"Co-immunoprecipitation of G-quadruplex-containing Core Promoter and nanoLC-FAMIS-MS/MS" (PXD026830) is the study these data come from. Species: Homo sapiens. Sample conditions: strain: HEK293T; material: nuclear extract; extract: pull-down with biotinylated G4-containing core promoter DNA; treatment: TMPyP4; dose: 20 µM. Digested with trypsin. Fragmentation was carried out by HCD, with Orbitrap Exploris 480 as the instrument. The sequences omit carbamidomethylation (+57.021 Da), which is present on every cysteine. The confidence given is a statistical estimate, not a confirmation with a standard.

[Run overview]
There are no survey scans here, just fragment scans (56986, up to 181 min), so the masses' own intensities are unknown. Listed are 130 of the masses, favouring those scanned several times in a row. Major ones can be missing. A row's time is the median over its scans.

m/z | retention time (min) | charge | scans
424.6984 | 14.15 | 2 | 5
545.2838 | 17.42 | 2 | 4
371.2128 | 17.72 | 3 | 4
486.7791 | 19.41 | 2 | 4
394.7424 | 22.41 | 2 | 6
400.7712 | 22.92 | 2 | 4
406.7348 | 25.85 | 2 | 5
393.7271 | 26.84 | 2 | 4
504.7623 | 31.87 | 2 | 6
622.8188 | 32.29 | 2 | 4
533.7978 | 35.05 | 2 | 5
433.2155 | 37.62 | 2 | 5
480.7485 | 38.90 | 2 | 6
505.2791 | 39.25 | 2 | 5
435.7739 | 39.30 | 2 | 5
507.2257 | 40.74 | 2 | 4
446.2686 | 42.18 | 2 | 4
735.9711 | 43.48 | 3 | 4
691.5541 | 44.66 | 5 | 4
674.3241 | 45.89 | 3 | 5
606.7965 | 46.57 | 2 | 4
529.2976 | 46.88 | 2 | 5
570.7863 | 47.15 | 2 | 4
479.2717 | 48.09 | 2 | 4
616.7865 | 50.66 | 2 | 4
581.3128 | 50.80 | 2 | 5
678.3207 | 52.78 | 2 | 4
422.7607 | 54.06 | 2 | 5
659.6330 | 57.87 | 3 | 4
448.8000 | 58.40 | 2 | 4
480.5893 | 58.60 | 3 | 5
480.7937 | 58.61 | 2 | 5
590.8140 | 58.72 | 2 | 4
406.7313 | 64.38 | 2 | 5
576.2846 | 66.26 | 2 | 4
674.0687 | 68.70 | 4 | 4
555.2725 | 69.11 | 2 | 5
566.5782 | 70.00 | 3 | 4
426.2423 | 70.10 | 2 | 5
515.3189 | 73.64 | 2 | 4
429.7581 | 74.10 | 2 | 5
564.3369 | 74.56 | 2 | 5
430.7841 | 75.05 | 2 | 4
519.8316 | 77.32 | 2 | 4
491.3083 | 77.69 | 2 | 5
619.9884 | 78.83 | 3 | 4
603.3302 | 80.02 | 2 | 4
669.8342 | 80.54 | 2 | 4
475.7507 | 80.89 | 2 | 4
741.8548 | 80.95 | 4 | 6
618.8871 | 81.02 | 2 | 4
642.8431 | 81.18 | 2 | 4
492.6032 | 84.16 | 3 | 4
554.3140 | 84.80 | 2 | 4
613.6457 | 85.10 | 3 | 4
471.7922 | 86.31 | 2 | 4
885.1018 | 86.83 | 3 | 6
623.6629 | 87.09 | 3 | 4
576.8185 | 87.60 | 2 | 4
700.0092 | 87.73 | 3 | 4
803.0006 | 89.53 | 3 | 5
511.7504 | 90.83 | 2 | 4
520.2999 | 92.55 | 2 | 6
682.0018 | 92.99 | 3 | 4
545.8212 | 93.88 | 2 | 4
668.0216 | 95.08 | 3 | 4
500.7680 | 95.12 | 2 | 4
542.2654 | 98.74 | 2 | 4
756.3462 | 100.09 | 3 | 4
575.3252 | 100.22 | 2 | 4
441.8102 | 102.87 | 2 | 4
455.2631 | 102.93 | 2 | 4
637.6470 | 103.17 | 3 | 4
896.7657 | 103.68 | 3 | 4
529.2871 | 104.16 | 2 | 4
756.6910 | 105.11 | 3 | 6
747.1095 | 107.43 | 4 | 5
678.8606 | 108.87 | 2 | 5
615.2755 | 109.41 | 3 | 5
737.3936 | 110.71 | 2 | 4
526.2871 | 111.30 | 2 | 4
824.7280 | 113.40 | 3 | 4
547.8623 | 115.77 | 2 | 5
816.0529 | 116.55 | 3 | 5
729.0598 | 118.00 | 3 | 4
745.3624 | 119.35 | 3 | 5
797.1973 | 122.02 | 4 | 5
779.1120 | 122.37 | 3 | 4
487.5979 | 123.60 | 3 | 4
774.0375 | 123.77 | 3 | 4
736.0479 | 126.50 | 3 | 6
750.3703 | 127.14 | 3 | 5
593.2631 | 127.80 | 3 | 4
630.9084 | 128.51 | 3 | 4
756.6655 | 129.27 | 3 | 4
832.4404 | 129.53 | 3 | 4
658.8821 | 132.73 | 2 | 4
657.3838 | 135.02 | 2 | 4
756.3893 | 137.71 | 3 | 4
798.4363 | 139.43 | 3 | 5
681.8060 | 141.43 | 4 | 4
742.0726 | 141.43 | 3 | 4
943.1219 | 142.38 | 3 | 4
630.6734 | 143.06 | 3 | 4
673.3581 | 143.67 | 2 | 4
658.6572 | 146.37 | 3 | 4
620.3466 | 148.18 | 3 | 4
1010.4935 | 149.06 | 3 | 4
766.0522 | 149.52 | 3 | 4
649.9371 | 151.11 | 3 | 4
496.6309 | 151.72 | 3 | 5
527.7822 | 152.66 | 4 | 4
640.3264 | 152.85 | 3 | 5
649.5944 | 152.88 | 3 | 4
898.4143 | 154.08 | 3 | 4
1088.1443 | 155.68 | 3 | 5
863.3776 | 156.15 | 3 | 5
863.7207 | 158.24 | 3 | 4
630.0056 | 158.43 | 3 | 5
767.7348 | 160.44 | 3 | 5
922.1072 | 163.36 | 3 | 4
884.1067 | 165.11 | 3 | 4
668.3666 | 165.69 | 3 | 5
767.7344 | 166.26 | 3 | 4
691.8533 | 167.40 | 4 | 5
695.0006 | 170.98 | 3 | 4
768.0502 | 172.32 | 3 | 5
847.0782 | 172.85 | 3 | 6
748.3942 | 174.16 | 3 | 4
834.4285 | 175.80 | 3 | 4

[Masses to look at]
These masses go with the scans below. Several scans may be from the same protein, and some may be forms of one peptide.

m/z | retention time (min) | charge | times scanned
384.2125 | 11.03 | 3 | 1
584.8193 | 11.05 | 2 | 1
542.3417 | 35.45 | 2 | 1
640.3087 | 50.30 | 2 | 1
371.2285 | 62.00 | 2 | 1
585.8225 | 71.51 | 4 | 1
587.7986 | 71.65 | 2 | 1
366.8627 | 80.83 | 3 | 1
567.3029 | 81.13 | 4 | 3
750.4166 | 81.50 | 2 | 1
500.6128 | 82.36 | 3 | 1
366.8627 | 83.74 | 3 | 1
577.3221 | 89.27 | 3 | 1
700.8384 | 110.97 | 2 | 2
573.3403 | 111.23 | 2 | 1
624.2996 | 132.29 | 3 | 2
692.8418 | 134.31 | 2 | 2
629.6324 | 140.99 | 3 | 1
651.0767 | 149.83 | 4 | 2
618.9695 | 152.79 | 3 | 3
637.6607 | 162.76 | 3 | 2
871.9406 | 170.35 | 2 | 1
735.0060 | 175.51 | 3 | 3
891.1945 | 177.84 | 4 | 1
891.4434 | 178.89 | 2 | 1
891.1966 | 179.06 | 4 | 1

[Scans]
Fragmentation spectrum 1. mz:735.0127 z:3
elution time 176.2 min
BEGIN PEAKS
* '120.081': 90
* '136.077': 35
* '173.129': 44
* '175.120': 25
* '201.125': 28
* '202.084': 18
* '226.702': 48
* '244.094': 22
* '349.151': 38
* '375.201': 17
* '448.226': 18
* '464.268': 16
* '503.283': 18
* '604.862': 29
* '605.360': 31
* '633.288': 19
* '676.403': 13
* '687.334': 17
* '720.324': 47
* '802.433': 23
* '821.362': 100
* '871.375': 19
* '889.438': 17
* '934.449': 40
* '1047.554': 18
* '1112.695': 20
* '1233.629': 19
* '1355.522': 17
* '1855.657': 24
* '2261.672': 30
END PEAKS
Plausible peptides:
* NSFVMEYVGEIITSEEAER | 99%
Protein: Histone-lysine N-methyltransferase SUV39H1 (SUV39H1, O43463)
Marked peaks:
- y1, 175.120
- y3, 375.201
- y5, 633.288
- y6, 720.324
- y7, 821.362
- y8, 934.449
- y9, 1047.554
- y11, 1233.629
- b2, 202.084
- b3, 349.151
- b4, 448.226
- b7, 871.375
- immonium F, 120.081
- immonium Y, 136.077

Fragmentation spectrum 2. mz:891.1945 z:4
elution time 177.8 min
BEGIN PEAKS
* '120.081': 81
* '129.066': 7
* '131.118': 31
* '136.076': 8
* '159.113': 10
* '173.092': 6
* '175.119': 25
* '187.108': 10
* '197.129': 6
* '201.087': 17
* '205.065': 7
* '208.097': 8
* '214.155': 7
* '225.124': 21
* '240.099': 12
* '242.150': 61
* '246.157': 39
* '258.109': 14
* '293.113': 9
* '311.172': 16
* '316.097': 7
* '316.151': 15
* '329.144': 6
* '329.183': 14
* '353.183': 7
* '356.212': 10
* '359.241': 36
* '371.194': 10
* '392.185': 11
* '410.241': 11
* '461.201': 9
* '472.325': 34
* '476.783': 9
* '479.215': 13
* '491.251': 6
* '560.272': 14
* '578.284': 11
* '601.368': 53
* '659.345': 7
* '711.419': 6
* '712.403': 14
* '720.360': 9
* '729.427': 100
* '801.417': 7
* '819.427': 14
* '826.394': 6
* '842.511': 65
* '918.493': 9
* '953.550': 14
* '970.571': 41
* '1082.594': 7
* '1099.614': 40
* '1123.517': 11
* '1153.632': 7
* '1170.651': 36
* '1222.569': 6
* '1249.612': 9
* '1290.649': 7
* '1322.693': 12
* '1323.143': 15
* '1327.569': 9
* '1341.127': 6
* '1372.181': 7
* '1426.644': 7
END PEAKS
Plausible peptides:
* LQSVEYVVFDEADRLFEM(+15.99)GFAEQLQEIIAR | 99%
Protein: ATP-dependent RNA helicase DDX54 (DDX54, Q8TDD1)
Marked peaks:
- y1, 175.119
- y2, 246.157
- y3, 359.241
- y4, 472.325
- y5, 601.368
- y6, 729.427
- y7, 842.511
- y8, 970.571
- y9, 1099.614
- y10, 1170.651
- y23 2+, 1372.181
- b2, 242.150
- b3, 329.183
- b6, 720.360
- b7, 819.427
- b8, 918.493
- y6-H2O, 711.419
- y6-NH3, 712.403
- y6-H2O 2+, 356.212
- y8-NH3, 953.550
- y8-H2O 2+, 476.783
- y9-NH3, 1082.594
- y10-NH3, 1153.632
- b2-NH3, 225.124
- b3-H2O, 311.172
- b4-H2O, 410.241
- b7-H2O, 801.417
- a2, 214.155
- SV-CO internal, 159.113
- EA-CO internal, 173.092
- SV internal, 187.108
- EA internal, 201.087
- M(+15.99)G internal, 205.065
- EQ-H2O internal, 240.099
- EQ internal, 258.109
- EY internal, 293.113
- SVE internal, 316.151
- AEQ internal, 329.144
- EQL-H2O internal, 353.183
- EQL internal, 371.194
- VEY internal, 392.185
- SVEY internal, 479.215
- VEYV internal, 491.251
- immonium F, 120.081
- immonium Y, 136.076

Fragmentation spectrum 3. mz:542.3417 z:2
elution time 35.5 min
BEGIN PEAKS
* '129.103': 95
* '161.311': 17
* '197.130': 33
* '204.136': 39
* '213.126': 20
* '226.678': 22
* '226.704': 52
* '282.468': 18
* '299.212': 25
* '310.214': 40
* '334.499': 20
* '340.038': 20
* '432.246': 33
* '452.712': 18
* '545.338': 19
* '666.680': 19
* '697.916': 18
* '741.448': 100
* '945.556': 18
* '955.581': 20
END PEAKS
Plausible peptides:
* KTIPVILDGK | 99%
Protein: ATP-dependent RNA helicase DDX54 (DDX54, Q8TDD1)
Marked peaks:
- y2, 204.136
- y4, 432.246
- y5, 545.338
- y7, 741.448
- y9, 955.581
- y1-H2O, 129.103
- b2-NH3, 213.126
- IPV internal, 310.214

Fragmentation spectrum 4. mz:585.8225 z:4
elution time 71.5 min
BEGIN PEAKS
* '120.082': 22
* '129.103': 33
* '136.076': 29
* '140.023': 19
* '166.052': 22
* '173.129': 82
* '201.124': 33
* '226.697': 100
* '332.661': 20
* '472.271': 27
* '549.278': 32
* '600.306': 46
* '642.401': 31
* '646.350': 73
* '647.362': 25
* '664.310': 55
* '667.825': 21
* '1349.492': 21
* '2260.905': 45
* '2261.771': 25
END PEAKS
Plausible peptides:
* SLTLARPLKEPSGVAGVDGM(+15.99)LGR | 60%
* something unlisted | 40%
Protein: ATP-dependent RNA helicase DDX54 (DDX54, Q8TDD1), if the peptide is right
Marked peaks:
- y5, 549.278
- y6, 664.310
- y6 2+, 332.661
- b2, 201.124
- b6, 642.401
- a2, 173.129

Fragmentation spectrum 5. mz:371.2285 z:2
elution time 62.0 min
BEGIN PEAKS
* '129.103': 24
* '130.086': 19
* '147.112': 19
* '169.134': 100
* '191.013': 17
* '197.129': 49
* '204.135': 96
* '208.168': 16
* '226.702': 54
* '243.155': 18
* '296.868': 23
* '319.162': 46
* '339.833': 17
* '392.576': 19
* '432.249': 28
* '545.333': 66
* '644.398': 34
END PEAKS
Compared with scan 3, this peptide measures about 342.23 Da lighter. The peaks in common include that scan's y2, y4 and y5.
Plausible peptides:
* PVILDGK | 99%
Protein: ATP-dependent RNA helicase DDX54 (DDX54, Q8TDD1)
Marked peaks:
- y1, 147.112
- y2, 204.135
- y3, 319.162
- y4, 432.249
- y5, 545.333
- y6, 644.398
- b2, 197.129
- y1-H2O, 129.103
- y1-NH3, 130.086
- a2, 169.134

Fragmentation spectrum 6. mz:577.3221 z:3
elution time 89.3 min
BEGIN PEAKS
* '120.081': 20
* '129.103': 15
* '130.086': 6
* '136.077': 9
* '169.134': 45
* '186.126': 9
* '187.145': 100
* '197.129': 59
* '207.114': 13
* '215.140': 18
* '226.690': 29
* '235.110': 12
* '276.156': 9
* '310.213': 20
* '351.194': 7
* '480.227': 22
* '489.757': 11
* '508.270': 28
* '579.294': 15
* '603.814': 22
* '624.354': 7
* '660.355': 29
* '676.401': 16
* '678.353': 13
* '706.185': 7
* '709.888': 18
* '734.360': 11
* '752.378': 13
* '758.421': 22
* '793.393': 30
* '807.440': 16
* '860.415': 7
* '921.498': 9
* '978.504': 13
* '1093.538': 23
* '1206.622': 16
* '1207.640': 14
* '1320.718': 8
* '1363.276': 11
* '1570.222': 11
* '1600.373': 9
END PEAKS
Plausible peptides:
* TIPVILDGKDVVAM(+31.99)AR | 80%
* something unlisted | 20%
Protein: ATP-dependent RNA helicase DDX54 (DDX54, Q8TDD1), if the peptide is right
Marked peaks:
- y4, 480.227
- y5, 579.294
- y6, 678.353
- y7, 793.393
- y8, 921.498
- y9, 978.504
- y9 2+, 489.757
- y10, 1093.538
- y11, 1206.622
- y11 2+, 603.814
- y12 2+, 660.355
- y13 2+, 709.888
- y14 2+, 758.421
- b2, 215.140
- b2-H2O, 197.129
- a2, 187.145
- GK internal, 186.126
- IPV internal, 310.213

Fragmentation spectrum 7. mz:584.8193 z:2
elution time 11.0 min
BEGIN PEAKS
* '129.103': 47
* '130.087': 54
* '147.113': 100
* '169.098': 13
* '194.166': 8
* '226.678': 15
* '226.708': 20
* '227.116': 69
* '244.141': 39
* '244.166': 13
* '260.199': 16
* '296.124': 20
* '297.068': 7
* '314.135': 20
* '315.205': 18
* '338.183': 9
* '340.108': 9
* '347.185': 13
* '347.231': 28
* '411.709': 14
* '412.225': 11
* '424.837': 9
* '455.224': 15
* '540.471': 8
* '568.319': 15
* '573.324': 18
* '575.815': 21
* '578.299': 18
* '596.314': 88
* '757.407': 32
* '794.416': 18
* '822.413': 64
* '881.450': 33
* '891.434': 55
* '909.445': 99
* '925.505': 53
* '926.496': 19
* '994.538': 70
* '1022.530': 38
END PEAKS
Plausible peptides:
* SRPAPSPESIK | 99%
Protein: ATP-dependent RNA helicase DDX54 (DDX54, Q8TDD1)
Marked peaks:
- y1, 147.113
- y2, 260.199
- y3, 347.231
- y5, 573.324
- y7, 757.407
- y9, 925.505
- b2, 244.141
- b4, 412.225
- b6, 596.314
- b7 2+, 347.185
- b8, 822.413
- b8 2+, 411.709
- b9, 909.445
- b9 2+, 455.224
- b10, 1022.530
- y1-H2O, 129.103
- y1-NH3, 130.087
- b2-NH3, 227.116
- b6-H2O, 578.299
- b7-H2O 2+, 338.183
- b9-H2O, 891.434
- a6, 568.319
- a8, 794.416
- a9, 881.450
- a10, 994.538
- parent-H2O 2+, 575.815
- PA internal, 169.098
- SPE-H2O internal, 296.124
- SPE internal, 314.135

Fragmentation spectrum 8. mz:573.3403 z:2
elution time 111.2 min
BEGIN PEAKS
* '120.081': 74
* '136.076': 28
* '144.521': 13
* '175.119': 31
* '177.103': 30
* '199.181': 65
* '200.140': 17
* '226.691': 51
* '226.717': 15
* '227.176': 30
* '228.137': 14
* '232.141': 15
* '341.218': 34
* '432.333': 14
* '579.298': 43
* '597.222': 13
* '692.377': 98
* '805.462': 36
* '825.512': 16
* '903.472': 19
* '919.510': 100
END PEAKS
Plausible peptides:
* LLNILM(+31.99)QLR | 85%
* something unlisted | 15%
Protein: SWI/SNF-related matrix-associated actin-dependent regulator of chromatin subfamily A member 5 (SMARCA5, O60264) (or a close relative)
Marked peaks:
- y1, 175.119
- y4, 579.298
- y5, 692.377
- y6, 805.462
- y7, 919.510
- b2, 227.176
- b3, 341.218
- a2, 199.181
- LN-CO internal, 200.140
- LN internal, 228.137

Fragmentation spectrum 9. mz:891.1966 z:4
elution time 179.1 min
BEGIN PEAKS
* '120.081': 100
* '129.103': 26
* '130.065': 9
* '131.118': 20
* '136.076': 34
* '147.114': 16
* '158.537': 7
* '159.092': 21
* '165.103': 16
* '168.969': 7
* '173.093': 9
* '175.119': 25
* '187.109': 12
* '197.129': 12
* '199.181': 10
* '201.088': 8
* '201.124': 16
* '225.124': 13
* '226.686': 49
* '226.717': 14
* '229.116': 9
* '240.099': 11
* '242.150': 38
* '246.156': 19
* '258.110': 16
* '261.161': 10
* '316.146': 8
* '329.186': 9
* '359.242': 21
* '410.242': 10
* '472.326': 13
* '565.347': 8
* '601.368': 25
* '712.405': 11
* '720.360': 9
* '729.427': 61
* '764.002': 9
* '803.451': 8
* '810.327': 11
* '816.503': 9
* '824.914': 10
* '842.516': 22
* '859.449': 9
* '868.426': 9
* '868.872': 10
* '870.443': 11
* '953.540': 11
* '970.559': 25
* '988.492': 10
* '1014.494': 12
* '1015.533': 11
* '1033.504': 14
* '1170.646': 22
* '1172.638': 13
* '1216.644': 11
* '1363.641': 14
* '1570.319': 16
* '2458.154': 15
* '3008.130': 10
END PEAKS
The same precursor as scan 2. Shared peaks include scan 2's y2, y3, y4, y5, y6, y7, y8 and y10.
Plausible peptides:
* LQSVEYVVFDEADRLFEM(+15.99)GFAEQLQEIIAR | 90%
Protein: ATP-dependent RNA helicase DDX54 (DDX54, Q8TDD1)
Marked peaks:
- y1, 175.119
- y2, 246.156
- y3, 359.242
- y4, 472.326
- y5, 601.368
- y6, 729.427
- y7, 842.516
- y8, 970.559
- y10, 1170.646
- b2, 242.150
- b3, 329.186
- b6, 720.360
- y6-NH3, 712.405
- y8-NH3, 953.540
- b2-NH3, 225.124
- b4-H2O, 410.242
- b12-NH3, 1363.641
- EA-CO internal, 173.093
- SV internal, 187.109
- EA internal, 201.088
- EQ-H2O internal, 240.099
- EQ internal, 258.110
- LF internal, 261.161
- immonium F, 120.081
- immonium Y, 136.076

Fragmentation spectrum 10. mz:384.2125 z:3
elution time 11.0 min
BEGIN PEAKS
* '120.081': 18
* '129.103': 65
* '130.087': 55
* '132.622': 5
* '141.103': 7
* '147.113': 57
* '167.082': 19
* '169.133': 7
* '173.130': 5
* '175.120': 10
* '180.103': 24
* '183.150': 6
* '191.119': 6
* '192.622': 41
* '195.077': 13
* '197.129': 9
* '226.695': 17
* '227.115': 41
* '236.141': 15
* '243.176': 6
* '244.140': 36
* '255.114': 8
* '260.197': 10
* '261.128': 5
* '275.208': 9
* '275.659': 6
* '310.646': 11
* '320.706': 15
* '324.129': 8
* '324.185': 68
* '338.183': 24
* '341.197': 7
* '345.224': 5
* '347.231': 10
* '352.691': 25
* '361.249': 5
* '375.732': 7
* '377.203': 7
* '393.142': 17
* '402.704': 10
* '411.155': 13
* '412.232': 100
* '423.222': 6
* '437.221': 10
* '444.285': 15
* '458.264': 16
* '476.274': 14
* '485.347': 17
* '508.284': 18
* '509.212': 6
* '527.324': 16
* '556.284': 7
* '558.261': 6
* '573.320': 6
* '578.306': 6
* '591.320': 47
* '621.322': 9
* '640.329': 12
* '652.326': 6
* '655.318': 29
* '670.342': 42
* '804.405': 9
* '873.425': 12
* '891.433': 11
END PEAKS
Compared with scan 7, the neutral mass is about 18.01 Da lighter. The peaks in common include scan 7's b2, b4, y1, y2, y3 and y5. Moved by the same mass, divided by the ion's charge: that scan's b6 to 578.306, b7 2+ to 338.183, b8 to 804.405, b8 2+ to 402.704, b9 to 891.433.
Plausible peptides:
* SRPAPS(-18.01)PESIK | 85%
* something unlisted | 15%
Protein: ATP-dependent RNA helicase DDX54 (DDX54, Q8TDD1)
Marked peaks:
- y1, 147.113
- y2, 260.197
- y3, 347.231
- y4, 476.274
- y5, 573.320
- b2, 244.140
- b3, 341.197
- b4, 412.232
- b6, 578.306
- b7 2+, 338.183
- b8, 804.405
- b8 2+, 402.704
- b9, 891.433
- y1-H2O, 129.103
- y1-NH3, 130.087
- y4-H2O, 458.264
- b2-NH3, 227.115
- b9-H2O, 873.425
- b9-H2O 2+, 437.221

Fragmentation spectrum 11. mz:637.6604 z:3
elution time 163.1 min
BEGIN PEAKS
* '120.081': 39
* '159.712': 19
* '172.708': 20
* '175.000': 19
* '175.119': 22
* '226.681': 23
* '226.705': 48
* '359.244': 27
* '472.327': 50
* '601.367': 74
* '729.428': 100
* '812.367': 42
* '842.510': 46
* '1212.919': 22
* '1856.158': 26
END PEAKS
Against scan 2, the neutral mass is about 1650.79 Da lighter. The peaks in common include scan 2's y1, y3, y4, y5, y6 and y7.
Plausible peptides:
* LFEM(+15.99)GFAEQLQEIIAR | 90%
Protein: ATP-dependent RNA helicase DDX54 (DDX54, Q8TDD1)
Marked peaks:
- y1, 175.119
- y3, 359.244
- y4, 472.327
- y5, 601.367
- y6, 729.428
- y7, 842.510
- b7, 812.367
- immonium F, 120.081

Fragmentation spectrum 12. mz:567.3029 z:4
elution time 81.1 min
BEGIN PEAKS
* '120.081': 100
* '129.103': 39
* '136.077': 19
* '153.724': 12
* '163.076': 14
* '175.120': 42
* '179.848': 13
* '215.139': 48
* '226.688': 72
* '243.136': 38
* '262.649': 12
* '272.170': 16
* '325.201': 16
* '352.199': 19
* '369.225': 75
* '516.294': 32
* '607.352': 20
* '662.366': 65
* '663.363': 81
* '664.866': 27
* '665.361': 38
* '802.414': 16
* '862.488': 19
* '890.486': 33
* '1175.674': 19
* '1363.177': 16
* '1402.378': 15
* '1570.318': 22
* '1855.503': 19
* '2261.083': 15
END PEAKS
Plausible peptides:
* APRPPKQPNVQDFQFFPPR | 90%
Protein: SWI/SNF-related matrix-associated actin-dependent regulator of chromatin subfamily A member 5 (SMARCA5, O60264) (or a close relative)
Marked peaks:
- y1, 175.120
- y2, 272.170
- y3, 369.225
- y4, 516.294
- y5, 663.363
- b3, 325.201
- b11 2+, 607.352
- b12 2+, 664.866
- b14 2+, 802.414
- y3-NH3, 352.199
- PPKQPN internal, 662.366
- immonium F, 120.081

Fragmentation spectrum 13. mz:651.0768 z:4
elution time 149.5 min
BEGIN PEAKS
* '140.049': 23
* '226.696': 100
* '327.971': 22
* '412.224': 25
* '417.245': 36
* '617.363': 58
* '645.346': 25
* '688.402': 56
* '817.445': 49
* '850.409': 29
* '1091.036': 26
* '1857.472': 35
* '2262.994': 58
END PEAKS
Plausible peptides:
* VPQSVVDEEDSGLQSTLEASLELR | 60%
* something unlisted | 40%
Protein: ATP-dependent RNA helicase DDX54 (DDX54, Q8TDD1), if the peptide is right
Marked peaks:
- y3, 417.245
- y5, 617.363
- y6, 688.402
- y7, 817.445
- b4, 412.224

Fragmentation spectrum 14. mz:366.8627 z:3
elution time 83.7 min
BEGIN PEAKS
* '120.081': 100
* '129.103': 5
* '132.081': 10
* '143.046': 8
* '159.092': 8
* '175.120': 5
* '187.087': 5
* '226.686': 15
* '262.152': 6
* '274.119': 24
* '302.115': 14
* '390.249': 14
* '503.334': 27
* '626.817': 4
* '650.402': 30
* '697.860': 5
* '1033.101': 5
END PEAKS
Plausible peptides:
* FDWFLKSR | 50%
* FDWFIKSR | 50%
The sequence fits with Ile and with Leu.
Protein: SWI/SNF-related matrix-associated actin-dependent regulator of chromatin subfamily A member 5 (SMARCA5, O60264) (or a close relative)
Marked peaks under the best match:
- y1, 175.120
- y2, 262.152
- y3, 390.249
- y4, 503.334
- y5, 650.402
- DW-CO internal, 274.119
- DW internal, 302.115
- immonium F, 120.081
- immonium W, 159.092

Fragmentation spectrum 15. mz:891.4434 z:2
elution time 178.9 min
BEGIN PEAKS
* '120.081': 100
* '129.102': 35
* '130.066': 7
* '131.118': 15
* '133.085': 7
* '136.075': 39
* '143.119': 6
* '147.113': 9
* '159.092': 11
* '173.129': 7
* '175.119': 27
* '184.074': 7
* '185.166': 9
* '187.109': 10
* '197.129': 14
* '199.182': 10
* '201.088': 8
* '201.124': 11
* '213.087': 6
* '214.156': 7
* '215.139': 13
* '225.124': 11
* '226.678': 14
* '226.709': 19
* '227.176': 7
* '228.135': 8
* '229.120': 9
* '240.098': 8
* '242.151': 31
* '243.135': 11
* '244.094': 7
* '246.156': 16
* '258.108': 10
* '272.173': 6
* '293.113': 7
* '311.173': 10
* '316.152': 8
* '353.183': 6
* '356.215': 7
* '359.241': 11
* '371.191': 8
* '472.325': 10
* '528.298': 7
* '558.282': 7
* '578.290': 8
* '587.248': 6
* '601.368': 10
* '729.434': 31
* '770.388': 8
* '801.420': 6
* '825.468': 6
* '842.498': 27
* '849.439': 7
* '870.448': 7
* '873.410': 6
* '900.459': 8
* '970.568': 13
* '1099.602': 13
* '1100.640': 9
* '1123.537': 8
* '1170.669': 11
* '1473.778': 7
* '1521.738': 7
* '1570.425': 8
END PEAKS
Compared with scan 11, this peptide measures about 129.09 Da lighter. The peaks in common include scan 11's y1, y3, y4, y5, y6 and y7.
Plausible peptides:
* FEMGFAEQLQEIIAR | 90%
Protein: ATP-dependent RNA helicase DDX54 (DDX54, Q8TDD1)
Marked peaks:
- y1, 175.119
- y2, 246.156
- y3, 359.241
- y4, 472.325
- y5, 601.368
- y6, 729.434
- y7, 842.498
- y8, 970.568
- y9, 1099.602
- EQL-H2O internal, 353.183
- EQL internal, 371.191
- immonium F, 120.081

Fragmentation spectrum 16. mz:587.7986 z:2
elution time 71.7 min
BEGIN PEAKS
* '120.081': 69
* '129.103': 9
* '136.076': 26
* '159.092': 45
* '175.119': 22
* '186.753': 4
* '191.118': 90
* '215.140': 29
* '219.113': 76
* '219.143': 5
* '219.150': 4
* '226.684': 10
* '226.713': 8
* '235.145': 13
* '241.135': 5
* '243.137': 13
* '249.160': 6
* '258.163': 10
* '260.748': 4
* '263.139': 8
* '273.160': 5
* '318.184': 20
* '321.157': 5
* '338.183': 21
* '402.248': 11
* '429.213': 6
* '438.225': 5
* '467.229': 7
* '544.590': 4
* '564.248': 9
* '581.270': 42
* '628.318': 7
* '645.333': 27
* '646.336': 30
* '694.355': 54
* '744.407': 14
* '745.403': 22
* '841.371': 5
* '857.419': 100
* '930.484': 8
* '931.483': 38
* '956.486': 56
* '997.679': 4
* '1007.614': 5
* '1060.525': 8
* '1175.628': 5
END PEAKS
Plausible peptides:
* AFVYINEYR | 99%
Protein: Histone-lysine N-methyltransferase SUV39H1 (SUV39H1, O43463)
Marked peaks:
- y1, 175.119
- y2, 338.183
- y3, 467.229
- y4, 581.270
- y5, 694.355
- y6, 857.419
- y6 2+, 429.213
- y7, 956.486
- b2, 219.113
- b3, 318.184
- y2-NH3, 321.157
- y4-NH3, 564.248
- a2, 191.118
- VY-CO internal, 235.145
- VY internal, 263.139
- immonium F, 120.081
- immonium Y, 136.076
Likely co-fragmented peptide: LEWVQDNIR/2 at m/z 586.81, with b2 243.137, y3 402.248, y5 645.333, y6 744.407, y7 930.484

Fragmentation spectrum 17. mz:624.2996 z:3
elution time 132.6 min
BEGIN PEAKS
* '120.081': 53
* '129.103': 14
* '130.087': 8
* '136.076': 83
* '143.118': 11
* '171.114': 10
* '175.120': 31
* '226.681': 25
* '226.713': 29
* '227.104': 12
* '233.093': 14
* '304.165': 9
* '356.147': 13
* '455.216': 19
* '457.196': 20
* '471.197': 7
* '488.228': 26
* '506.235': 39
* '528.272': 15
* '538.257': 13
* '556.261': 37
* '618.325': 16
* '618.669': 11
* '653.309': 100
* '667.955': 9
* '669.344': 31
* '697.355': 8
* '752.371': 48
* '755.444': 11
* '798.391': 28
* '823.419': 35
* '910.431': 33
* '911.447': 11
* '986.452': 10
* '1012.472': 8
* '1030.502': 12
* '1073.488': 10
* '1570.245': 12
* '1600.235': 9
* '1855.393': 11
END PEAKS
Plausible peptides:
* TPEEVIEYSAVFW(+15.99)ER | 90%
Protein: SWI/SNF-related matrix-associated actin-dependent regulator of chromatin subfamily A member 5 (SMARCA5, O60264)
Marked peaks:
- y1, 175.120
- y2, 304.165
- y3, 506.235
- y4, 653.309
- y5, 752.371
- y6, 823.419
- y7, 910.431
- y8, 1073.488
- b4, 457.196
- b5, 556.261
- b6, 669.344
- b7, 798.391
- y3-H2O, 488.228
- b5-H2O, 538.257
- a2, 171.114
- PE internal, 227.104
- PEE internal, 356.147
- PEEV internal, 455.216
- immonium F, 120.081
- immonium Y, 136.076

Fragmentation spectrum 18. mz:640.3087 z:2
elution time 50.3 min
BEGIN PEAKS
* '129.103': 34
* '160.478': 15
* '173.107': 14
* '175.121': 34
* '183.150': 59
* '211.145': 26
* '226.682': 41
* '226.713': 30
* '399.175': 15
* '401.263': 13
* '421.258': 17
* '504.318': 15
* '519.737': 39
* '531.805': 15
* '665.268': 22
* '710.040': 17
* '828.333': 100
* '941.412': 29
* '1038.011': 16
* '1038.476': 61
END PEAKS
Plausible peptides:
* AGLPIYECNSR | 99%
Protein: Histone-lysine N-methyltransferase SUV39H1 (SUV39H1, O43463)
Marked peaks:
- y1, 175.121
- y5, 665.268
- y6, 828.333
- y7, 941.412
- y8, 1038.476
- y8 2+, 519.737
- LP-CO internal, 183.150
- LP internal, 211.145

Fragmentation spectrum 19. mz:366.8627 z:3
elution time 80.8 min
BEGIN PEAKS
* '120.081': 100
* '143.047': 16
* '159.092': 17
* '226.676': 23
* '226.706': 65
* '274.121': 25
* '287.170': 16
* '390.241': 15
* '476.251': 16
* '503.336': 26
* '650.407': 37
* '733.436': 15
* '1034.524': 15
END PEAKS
Plausible peptides:
* FDWFLKSR | 50%
* FDWFIKSR | 50%
The sequence fits with Ile and with Leu.
Protein: SWI/SNF-related matrix-associated actin-dependent regulator of chromatin subfamily A member 5 (SMARCA5, O60264) (or a close relative)
Marked peaks under the best match:
- y3, 390.241
- y4, 503.336
- y5, 650.407
- y7 2+, 476.251
- immonium F, 120.081
- immonium W, 159.092

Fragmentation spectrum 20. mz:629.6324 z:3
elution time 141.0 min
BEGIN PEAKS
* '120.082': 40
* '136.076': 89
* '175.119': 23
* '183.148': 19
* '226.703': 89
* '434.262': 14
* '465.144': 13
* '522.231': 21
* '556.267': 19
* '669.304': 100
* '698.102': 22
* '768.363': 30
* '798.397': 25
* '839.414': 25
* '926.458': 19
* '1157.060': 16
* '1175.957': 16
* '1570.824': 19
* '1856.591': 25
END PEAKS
Relative to scan 17, this peptide measures about 16.00 Da heavier. Shared peaks include that scan's b5, b7 and y1. Shifted by that mass: that scan's y3 to 522.231, y4 to 669.304, y5 to 768.363, y6 to 839.414.
Plausible peptides:
* TPEEVIEYSAVFW(+31.99)ER | 90%
Protein: SWI/SNF-related matrix-associated actin-dependent regulator of chromatin subfamily A member 5 (SMARCA5, O60264)
Marked peaks:
- y1, 175.119
- y3, 522.231
- y4, 669.304
- y5, 768.363
- y6, 839.414
- y7, 926.458
- b5, 556.267
- b7, 798.397
- immonium F, 120.082
- immonium Y, 136.076

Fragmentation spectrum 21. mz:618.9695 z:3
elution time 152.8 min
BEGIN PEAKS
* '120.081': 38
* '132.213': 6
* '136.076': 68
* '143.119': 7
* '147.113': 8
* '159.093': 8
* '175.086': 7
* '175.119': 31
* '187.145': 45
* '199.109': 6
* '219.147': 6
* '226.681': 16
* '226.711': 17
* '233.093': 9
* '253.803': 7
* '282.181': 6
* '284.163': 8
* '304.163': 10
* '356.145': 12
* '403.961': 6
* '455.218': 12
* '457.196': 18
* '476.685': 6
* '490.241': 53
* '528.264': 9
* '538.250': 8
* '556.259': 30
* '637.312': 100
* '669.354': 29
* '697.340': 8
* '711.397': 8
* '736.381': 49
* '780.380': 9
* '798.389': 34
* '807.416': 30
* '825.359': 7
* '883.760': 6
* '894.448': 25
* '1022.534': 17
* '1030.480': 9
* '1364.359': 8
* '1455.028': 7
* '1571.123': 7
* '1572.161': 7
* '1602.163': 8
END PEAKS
Relative to scan 17, this peptide measures about 15.99 Da lighter. The peaks in common include that scan's b4, b5, b6, b7, y1 and y2. Shifted by that mass: that scan's y3 to 490.241, y4 to 637.312, y5 to 736.381, y6 to 807.416, y7 to 894.448.
Plausible peptides:
* TPEEVIEYSAVFWER | 99%
Protein: SWI/SNF-related matrix-associated actin-dependent regulator of chromatin subfamily A member 5 (SMARCA5, O60264)
Marked peaks:
- y1, 175.119
- y2, 304.163
- y3, 490.241
- y4, 637.312
- y5, 736.381
- y6, 807.416
- y7, 894.448
- b2, 199.109
- b4, 457.196
- b5, 556.259
- b6, 669.354
- b7, 798.389
- b5-H2O, 538.250
- b7-H2O, 780.380
- b9-H2O, 1030.480
- a5, 528.264
- PEE internal, 356.145
- PEEV internal, 455.218
- PEEVIE internal, 697.340
- immonium F, 120.081
- immonium Y, 136.076
- immonium W, 159.093

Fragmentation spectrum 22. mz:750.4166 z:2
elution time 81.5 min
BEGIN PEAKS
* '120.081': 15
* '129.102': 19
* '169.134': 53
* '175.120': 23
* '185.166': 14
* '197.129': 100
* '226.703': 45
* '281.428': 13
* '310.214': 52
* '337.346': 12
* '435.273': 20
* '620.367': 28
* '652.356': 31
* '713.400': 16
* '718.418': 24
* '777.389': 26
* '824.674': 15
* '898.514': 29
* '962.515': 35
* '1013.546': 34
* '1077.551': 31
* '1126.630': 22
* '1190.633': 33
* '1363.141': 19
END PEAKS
Against scan 5, the neutral mass is about 758.38 Da heavier. Recurring here: scan 5's b2. Shifted by that mass: scan 5's y2 to 962.515 (y9 here), y3 to 1077.551 (y10 here), y4 to 1190.633 (y11 here).
Plausible peptides:
* PVILDGKDVVAM(+15.99)AR | 90%
Protein: ATP-dependent RNA helicase DDX54 (DDX54, Q8TDD1)
Marked peaks:
- y1, 175.120
- y7, 777.389
- y9, 962.515
- y10, 1077.551
- y11, 1190.633
- y12 2+, 652.356
- b2, 197.129
- b3, 310.214
- y7-CH4SO, 713.400
- y9-CH4SO, 898.514
- y10-CH4SO, 1013.546
- y11-CH4SO, 1126.630
- a2, 169.134
- parent-CH4SO 2+, 718.418

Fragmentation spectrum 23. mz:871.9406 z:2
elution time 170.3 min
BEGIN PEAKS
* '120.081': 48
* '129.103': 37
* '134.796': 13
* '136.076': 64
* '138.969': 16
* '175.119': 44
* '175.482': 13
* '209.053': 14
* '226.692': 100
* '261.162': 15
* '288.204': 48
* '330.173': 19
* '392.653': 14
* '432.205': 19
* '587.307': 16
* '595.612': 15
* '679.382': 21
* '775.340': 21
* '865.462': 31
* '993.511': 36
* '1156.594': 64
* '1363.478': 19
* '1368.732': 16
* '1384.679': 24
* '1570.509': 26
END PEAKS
Plausible peptides:
* SGLTEVYQWYLDLR | 99%
Protein: Asparaginyl-tRNA synthetase (NARS2, Q96I59)
Marked peaks:
- y1, 175.119
- y2, 288.204
- y5, 679.382
- y6, 865.462
- y7, 993.511
- y8, 1156.594
- b6, 587.307
- immonium Y, 136.076

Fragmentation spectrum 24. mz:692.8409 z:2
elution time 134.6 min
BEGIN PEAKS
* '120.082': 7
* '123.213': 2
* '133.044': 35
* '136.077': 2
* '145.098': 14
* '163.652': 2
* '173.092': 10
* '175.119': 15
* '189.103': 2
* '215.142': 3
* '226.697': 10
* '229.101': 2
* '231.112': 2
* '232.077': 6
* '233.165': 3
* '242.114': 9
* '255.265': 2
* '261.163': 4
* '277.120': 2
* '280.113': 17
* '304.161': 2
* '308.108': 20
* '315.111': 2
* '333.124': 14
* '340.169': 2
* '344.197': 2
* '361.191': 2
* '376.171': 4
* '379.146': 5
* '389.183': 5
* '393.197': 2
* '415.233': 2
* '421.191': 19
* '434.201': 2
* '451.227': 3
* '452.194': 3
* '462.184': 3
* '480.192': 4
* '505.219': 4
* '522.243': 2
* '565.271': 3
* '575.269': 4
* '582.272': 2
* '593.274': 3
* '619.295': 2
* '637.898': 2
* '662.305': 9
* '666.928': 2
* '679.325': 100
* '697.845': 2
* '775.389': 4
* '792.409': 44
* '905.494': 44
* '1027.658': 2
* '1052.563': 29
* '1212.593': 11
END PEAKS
Plausible peptides:
* TACFLLPMFER | 99%
Protein: ATP-dependent RNA helicase DDX54 (DDX54, Q8TDD1)
Marked peaks:
- y1, 175.119
- y2, 304.161
- y3, 451.227
- y4, 582.272
- y5, 679.325
- y5 2+, 340.169
- y6, 792.409
- y7, 905.494
- y8, 1052.563
- y9, 1212.593
- b2, 173.092
- b3, 333.124
- b4, 480.192
- b5, 593.274
- y3-NH3, 434.201
- y5-NH3, 662.305
- y6-NH3, 775.389
- b3-H2O, 315.111
- b4-H2O, 462.184
- b5-H2O, 575.269
- a2, 145.098
- a4, 452.194
- PM internal, 229.101
- AC internal, 232.077
- FL-CO internal, 233.165
- FL internal, 261.163
- FE internal, 277.120
- CF-CO internal, 280.113
- CF internal, 308.108
- PMF internal, 376.171
- ACF internal, 379.146
- CFL internal, 421.191
- immonium F, 120.082
- immonium C(cam), 133.044

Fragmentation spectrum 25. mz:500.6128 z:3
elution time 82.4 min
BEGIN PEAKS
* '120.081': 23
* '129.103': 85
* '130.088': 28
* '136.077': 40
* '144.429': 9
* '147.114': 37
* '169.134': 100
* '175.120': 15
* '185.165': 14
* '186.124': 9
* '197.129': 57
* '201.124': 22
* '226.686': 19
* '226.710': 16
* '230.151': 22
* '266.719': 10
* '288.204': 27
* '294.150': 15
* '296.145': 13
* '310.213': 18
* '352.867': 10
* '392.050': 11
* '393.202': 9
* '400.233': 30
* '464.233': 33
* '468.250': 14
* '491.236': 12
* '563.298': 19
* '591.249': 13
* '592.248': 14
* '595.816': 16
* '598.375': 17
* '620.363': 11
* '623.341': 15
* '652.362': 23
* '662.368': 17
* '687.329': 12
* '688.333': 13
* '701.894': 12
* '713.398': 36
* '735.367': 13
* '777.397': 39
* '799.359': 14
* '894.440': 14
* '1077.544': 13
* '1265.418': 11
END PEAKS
The same neutral mass as scan 22, at another charge. The peaks in common include that scan's b2, b3, y1, y7, y10 and y12 2+.
Plausible peptides:
* PVILDGKDVVAM(+15.99)AR | 99%
Protein: ATP-dependent RNA helicase DDX54 (DDX54, Q8TDD1)
Marked peaks:
- y1, 175.120
- y4, 464.233
- y5, 563.298
- y6, 662.368
- y7, 777.397
- y10, 1077.544
- y11 2+, 595.816
- y12 2+, 652.362
- y13 2+, 701.894
- b2, 197.129
- b3, 310.213
- y4-CH4SO, 400.233
- y6-CH4SO, 598.375
- y7-CH4SO, 713.398
- y12-CH4SO 2+, 620.363
- a2, 169.134

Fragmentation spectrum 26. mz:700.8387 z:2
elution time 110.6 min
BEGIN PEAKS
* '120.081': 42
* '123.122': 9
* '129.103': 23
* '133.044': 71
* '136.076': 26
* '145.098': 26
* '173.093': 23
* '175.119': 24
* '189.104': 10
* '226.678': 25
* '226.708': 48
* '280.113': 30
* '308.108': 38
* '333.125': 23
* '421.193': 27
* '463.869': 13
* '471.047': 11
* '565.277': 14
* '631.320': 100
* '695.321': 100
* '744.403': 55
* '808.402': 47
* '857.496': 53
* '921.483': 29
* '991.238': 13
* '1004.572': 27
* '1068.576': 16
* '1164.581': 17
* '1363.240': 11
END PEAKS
Compared with scan 24, this peptide measures about 16.00 Da heavier. Recurring here: scan 24's b2, b3 and y1. Shifted by that mass: that scan's y5 to 695.321, y6 to 808.402, y7 to 921.483.
Plausible peptides:
* TACFLLPM(+15.99)FER | 99%
Protein: ATP-dependent RNA helicase DDX54 (DDX54, Q8TDD1)
Marked peaks:
- y1, 175.119
- y5, 695.321
- y6, 808.402
- y7, 921.483
- b2, 173.093
- b3, 333.125
- y5-CH4SO, 631.320
- y6-CH4SO, 744.403
- a2, 145.098
- CFL internal, 421.193
- immonium F, 120.081
- immonium C(cam), 133.044

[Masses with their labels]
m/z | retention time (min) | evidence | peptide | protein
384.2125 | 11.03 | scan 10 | SRPAPS(-18.01)PESIK | DDX54
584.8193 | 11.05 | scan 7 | SRPAPSPESIK | DDX54
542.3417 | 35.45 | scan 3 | KTIPVILDGK | DDX54
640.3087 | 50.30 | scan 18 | AGLPIYECNSR | SUV39H1
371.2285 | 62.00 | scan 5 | PVILDGK | DDX54
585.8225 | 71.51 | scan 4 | SLTLARPLKEPSGVAGVDGM(+15.99)LGR (uncertain) | DDX54, if the peptide is right
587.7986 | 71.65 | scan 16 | AFVYINEYR | SUV39H1
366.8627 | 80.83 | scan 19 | FDWFLKSR (I or L uncertain) | SMARCA5 (or a close relative)
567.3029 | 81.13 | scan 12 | APRPPKQPNVQDFQFFPPR | SMARCA5 (or a close relative)
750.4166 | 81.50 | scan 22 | PVILDGKDVVAM(+15.99)AR | DDX54
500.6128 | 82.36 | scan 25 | PVILDGKDVVAM(+15.99)AR | DDX54
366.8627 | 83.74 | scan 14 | FDWFLKSR (I or L uncertain) | SMARCA5 (or a close relative)
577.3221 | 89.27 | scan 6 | TIPVILDGKDVVAM(+31.99)AR (uncertain) | DDX54, if the peptide is right
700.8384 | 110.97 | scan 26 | TACFLLPM(+15.99)FER | DDX54
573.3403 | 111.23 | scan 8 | LLNILM(+31.99)QLR | SMARCA5 (or a close relative)
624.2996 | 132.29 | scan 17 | TPEEVIEYSAVFW(+15.99)ER | SMARCA5
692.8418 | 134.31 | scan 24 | TACFLLPMFER | DDX54
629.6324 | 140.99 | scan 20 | TPEEVIEYSAVFW(+31.99)ER | SMARCA5
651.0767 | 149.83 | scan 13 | VPQSVVDEEDSGLQSTLEASLELR (uncertain) | DDX54, if the peptide is right
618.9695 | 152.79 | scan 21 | TPEEVIEYSAVFWER | SMARCA5
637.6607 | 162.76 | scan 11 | LFEM(+15.99)GFAEQLQEIIAR | DDX54
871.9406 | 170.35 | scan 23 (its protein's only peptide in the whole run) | SGLTEVYQWYLDLR | NARS2 (rests on one peptide)
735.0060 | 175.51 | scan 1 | NSFVMEYVGEIITSEEAER | SUV39H1
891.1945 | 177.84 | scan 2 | LQSVEYVVFDEADRLFEM(+15.99)GFAEQLQEIIAR | DDX54
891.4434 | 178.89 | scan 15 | FEMGFAEQLQEIIAR | DDX54
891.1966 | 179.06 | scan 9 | LQSVEYVVFDEADRLFEM(+15.99)GFAEQLQEIIAR | DDX54

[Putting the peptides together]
- Scans 1, 16 and 18: 3 peptides of Histone-lysine N-methyltransferase SUV39H1 (SUV39H1, O43463). These scans cover residues 159-167, 215-225 and 267-285 of its 412 residues.
- Scans 2, 3, 5, 7, 9, 10, 11, 15, 22, 24, 25 and 26: 8 peptides of ATP-dependent RNA helicase DDX54 (DDX54, Q8TDD1). These scans cover residues 125-141, 147-157, 238-267 and 522-532 of its 881 residues. Scans 4, 6 and 13 may belong here too.
- Scans 8, 12, 14, 17, 19, 20 and 21: 4 peptides of SWI/SNF-related matrix-associated actin-dependent regulator of chromatin subfamily A member 5 (SMARCA5, O60264). These scans cover residues 446-454, 762-780, 876-890 and 985-992 of its 1052 residues. 3 of the peptides could also come from a close relative.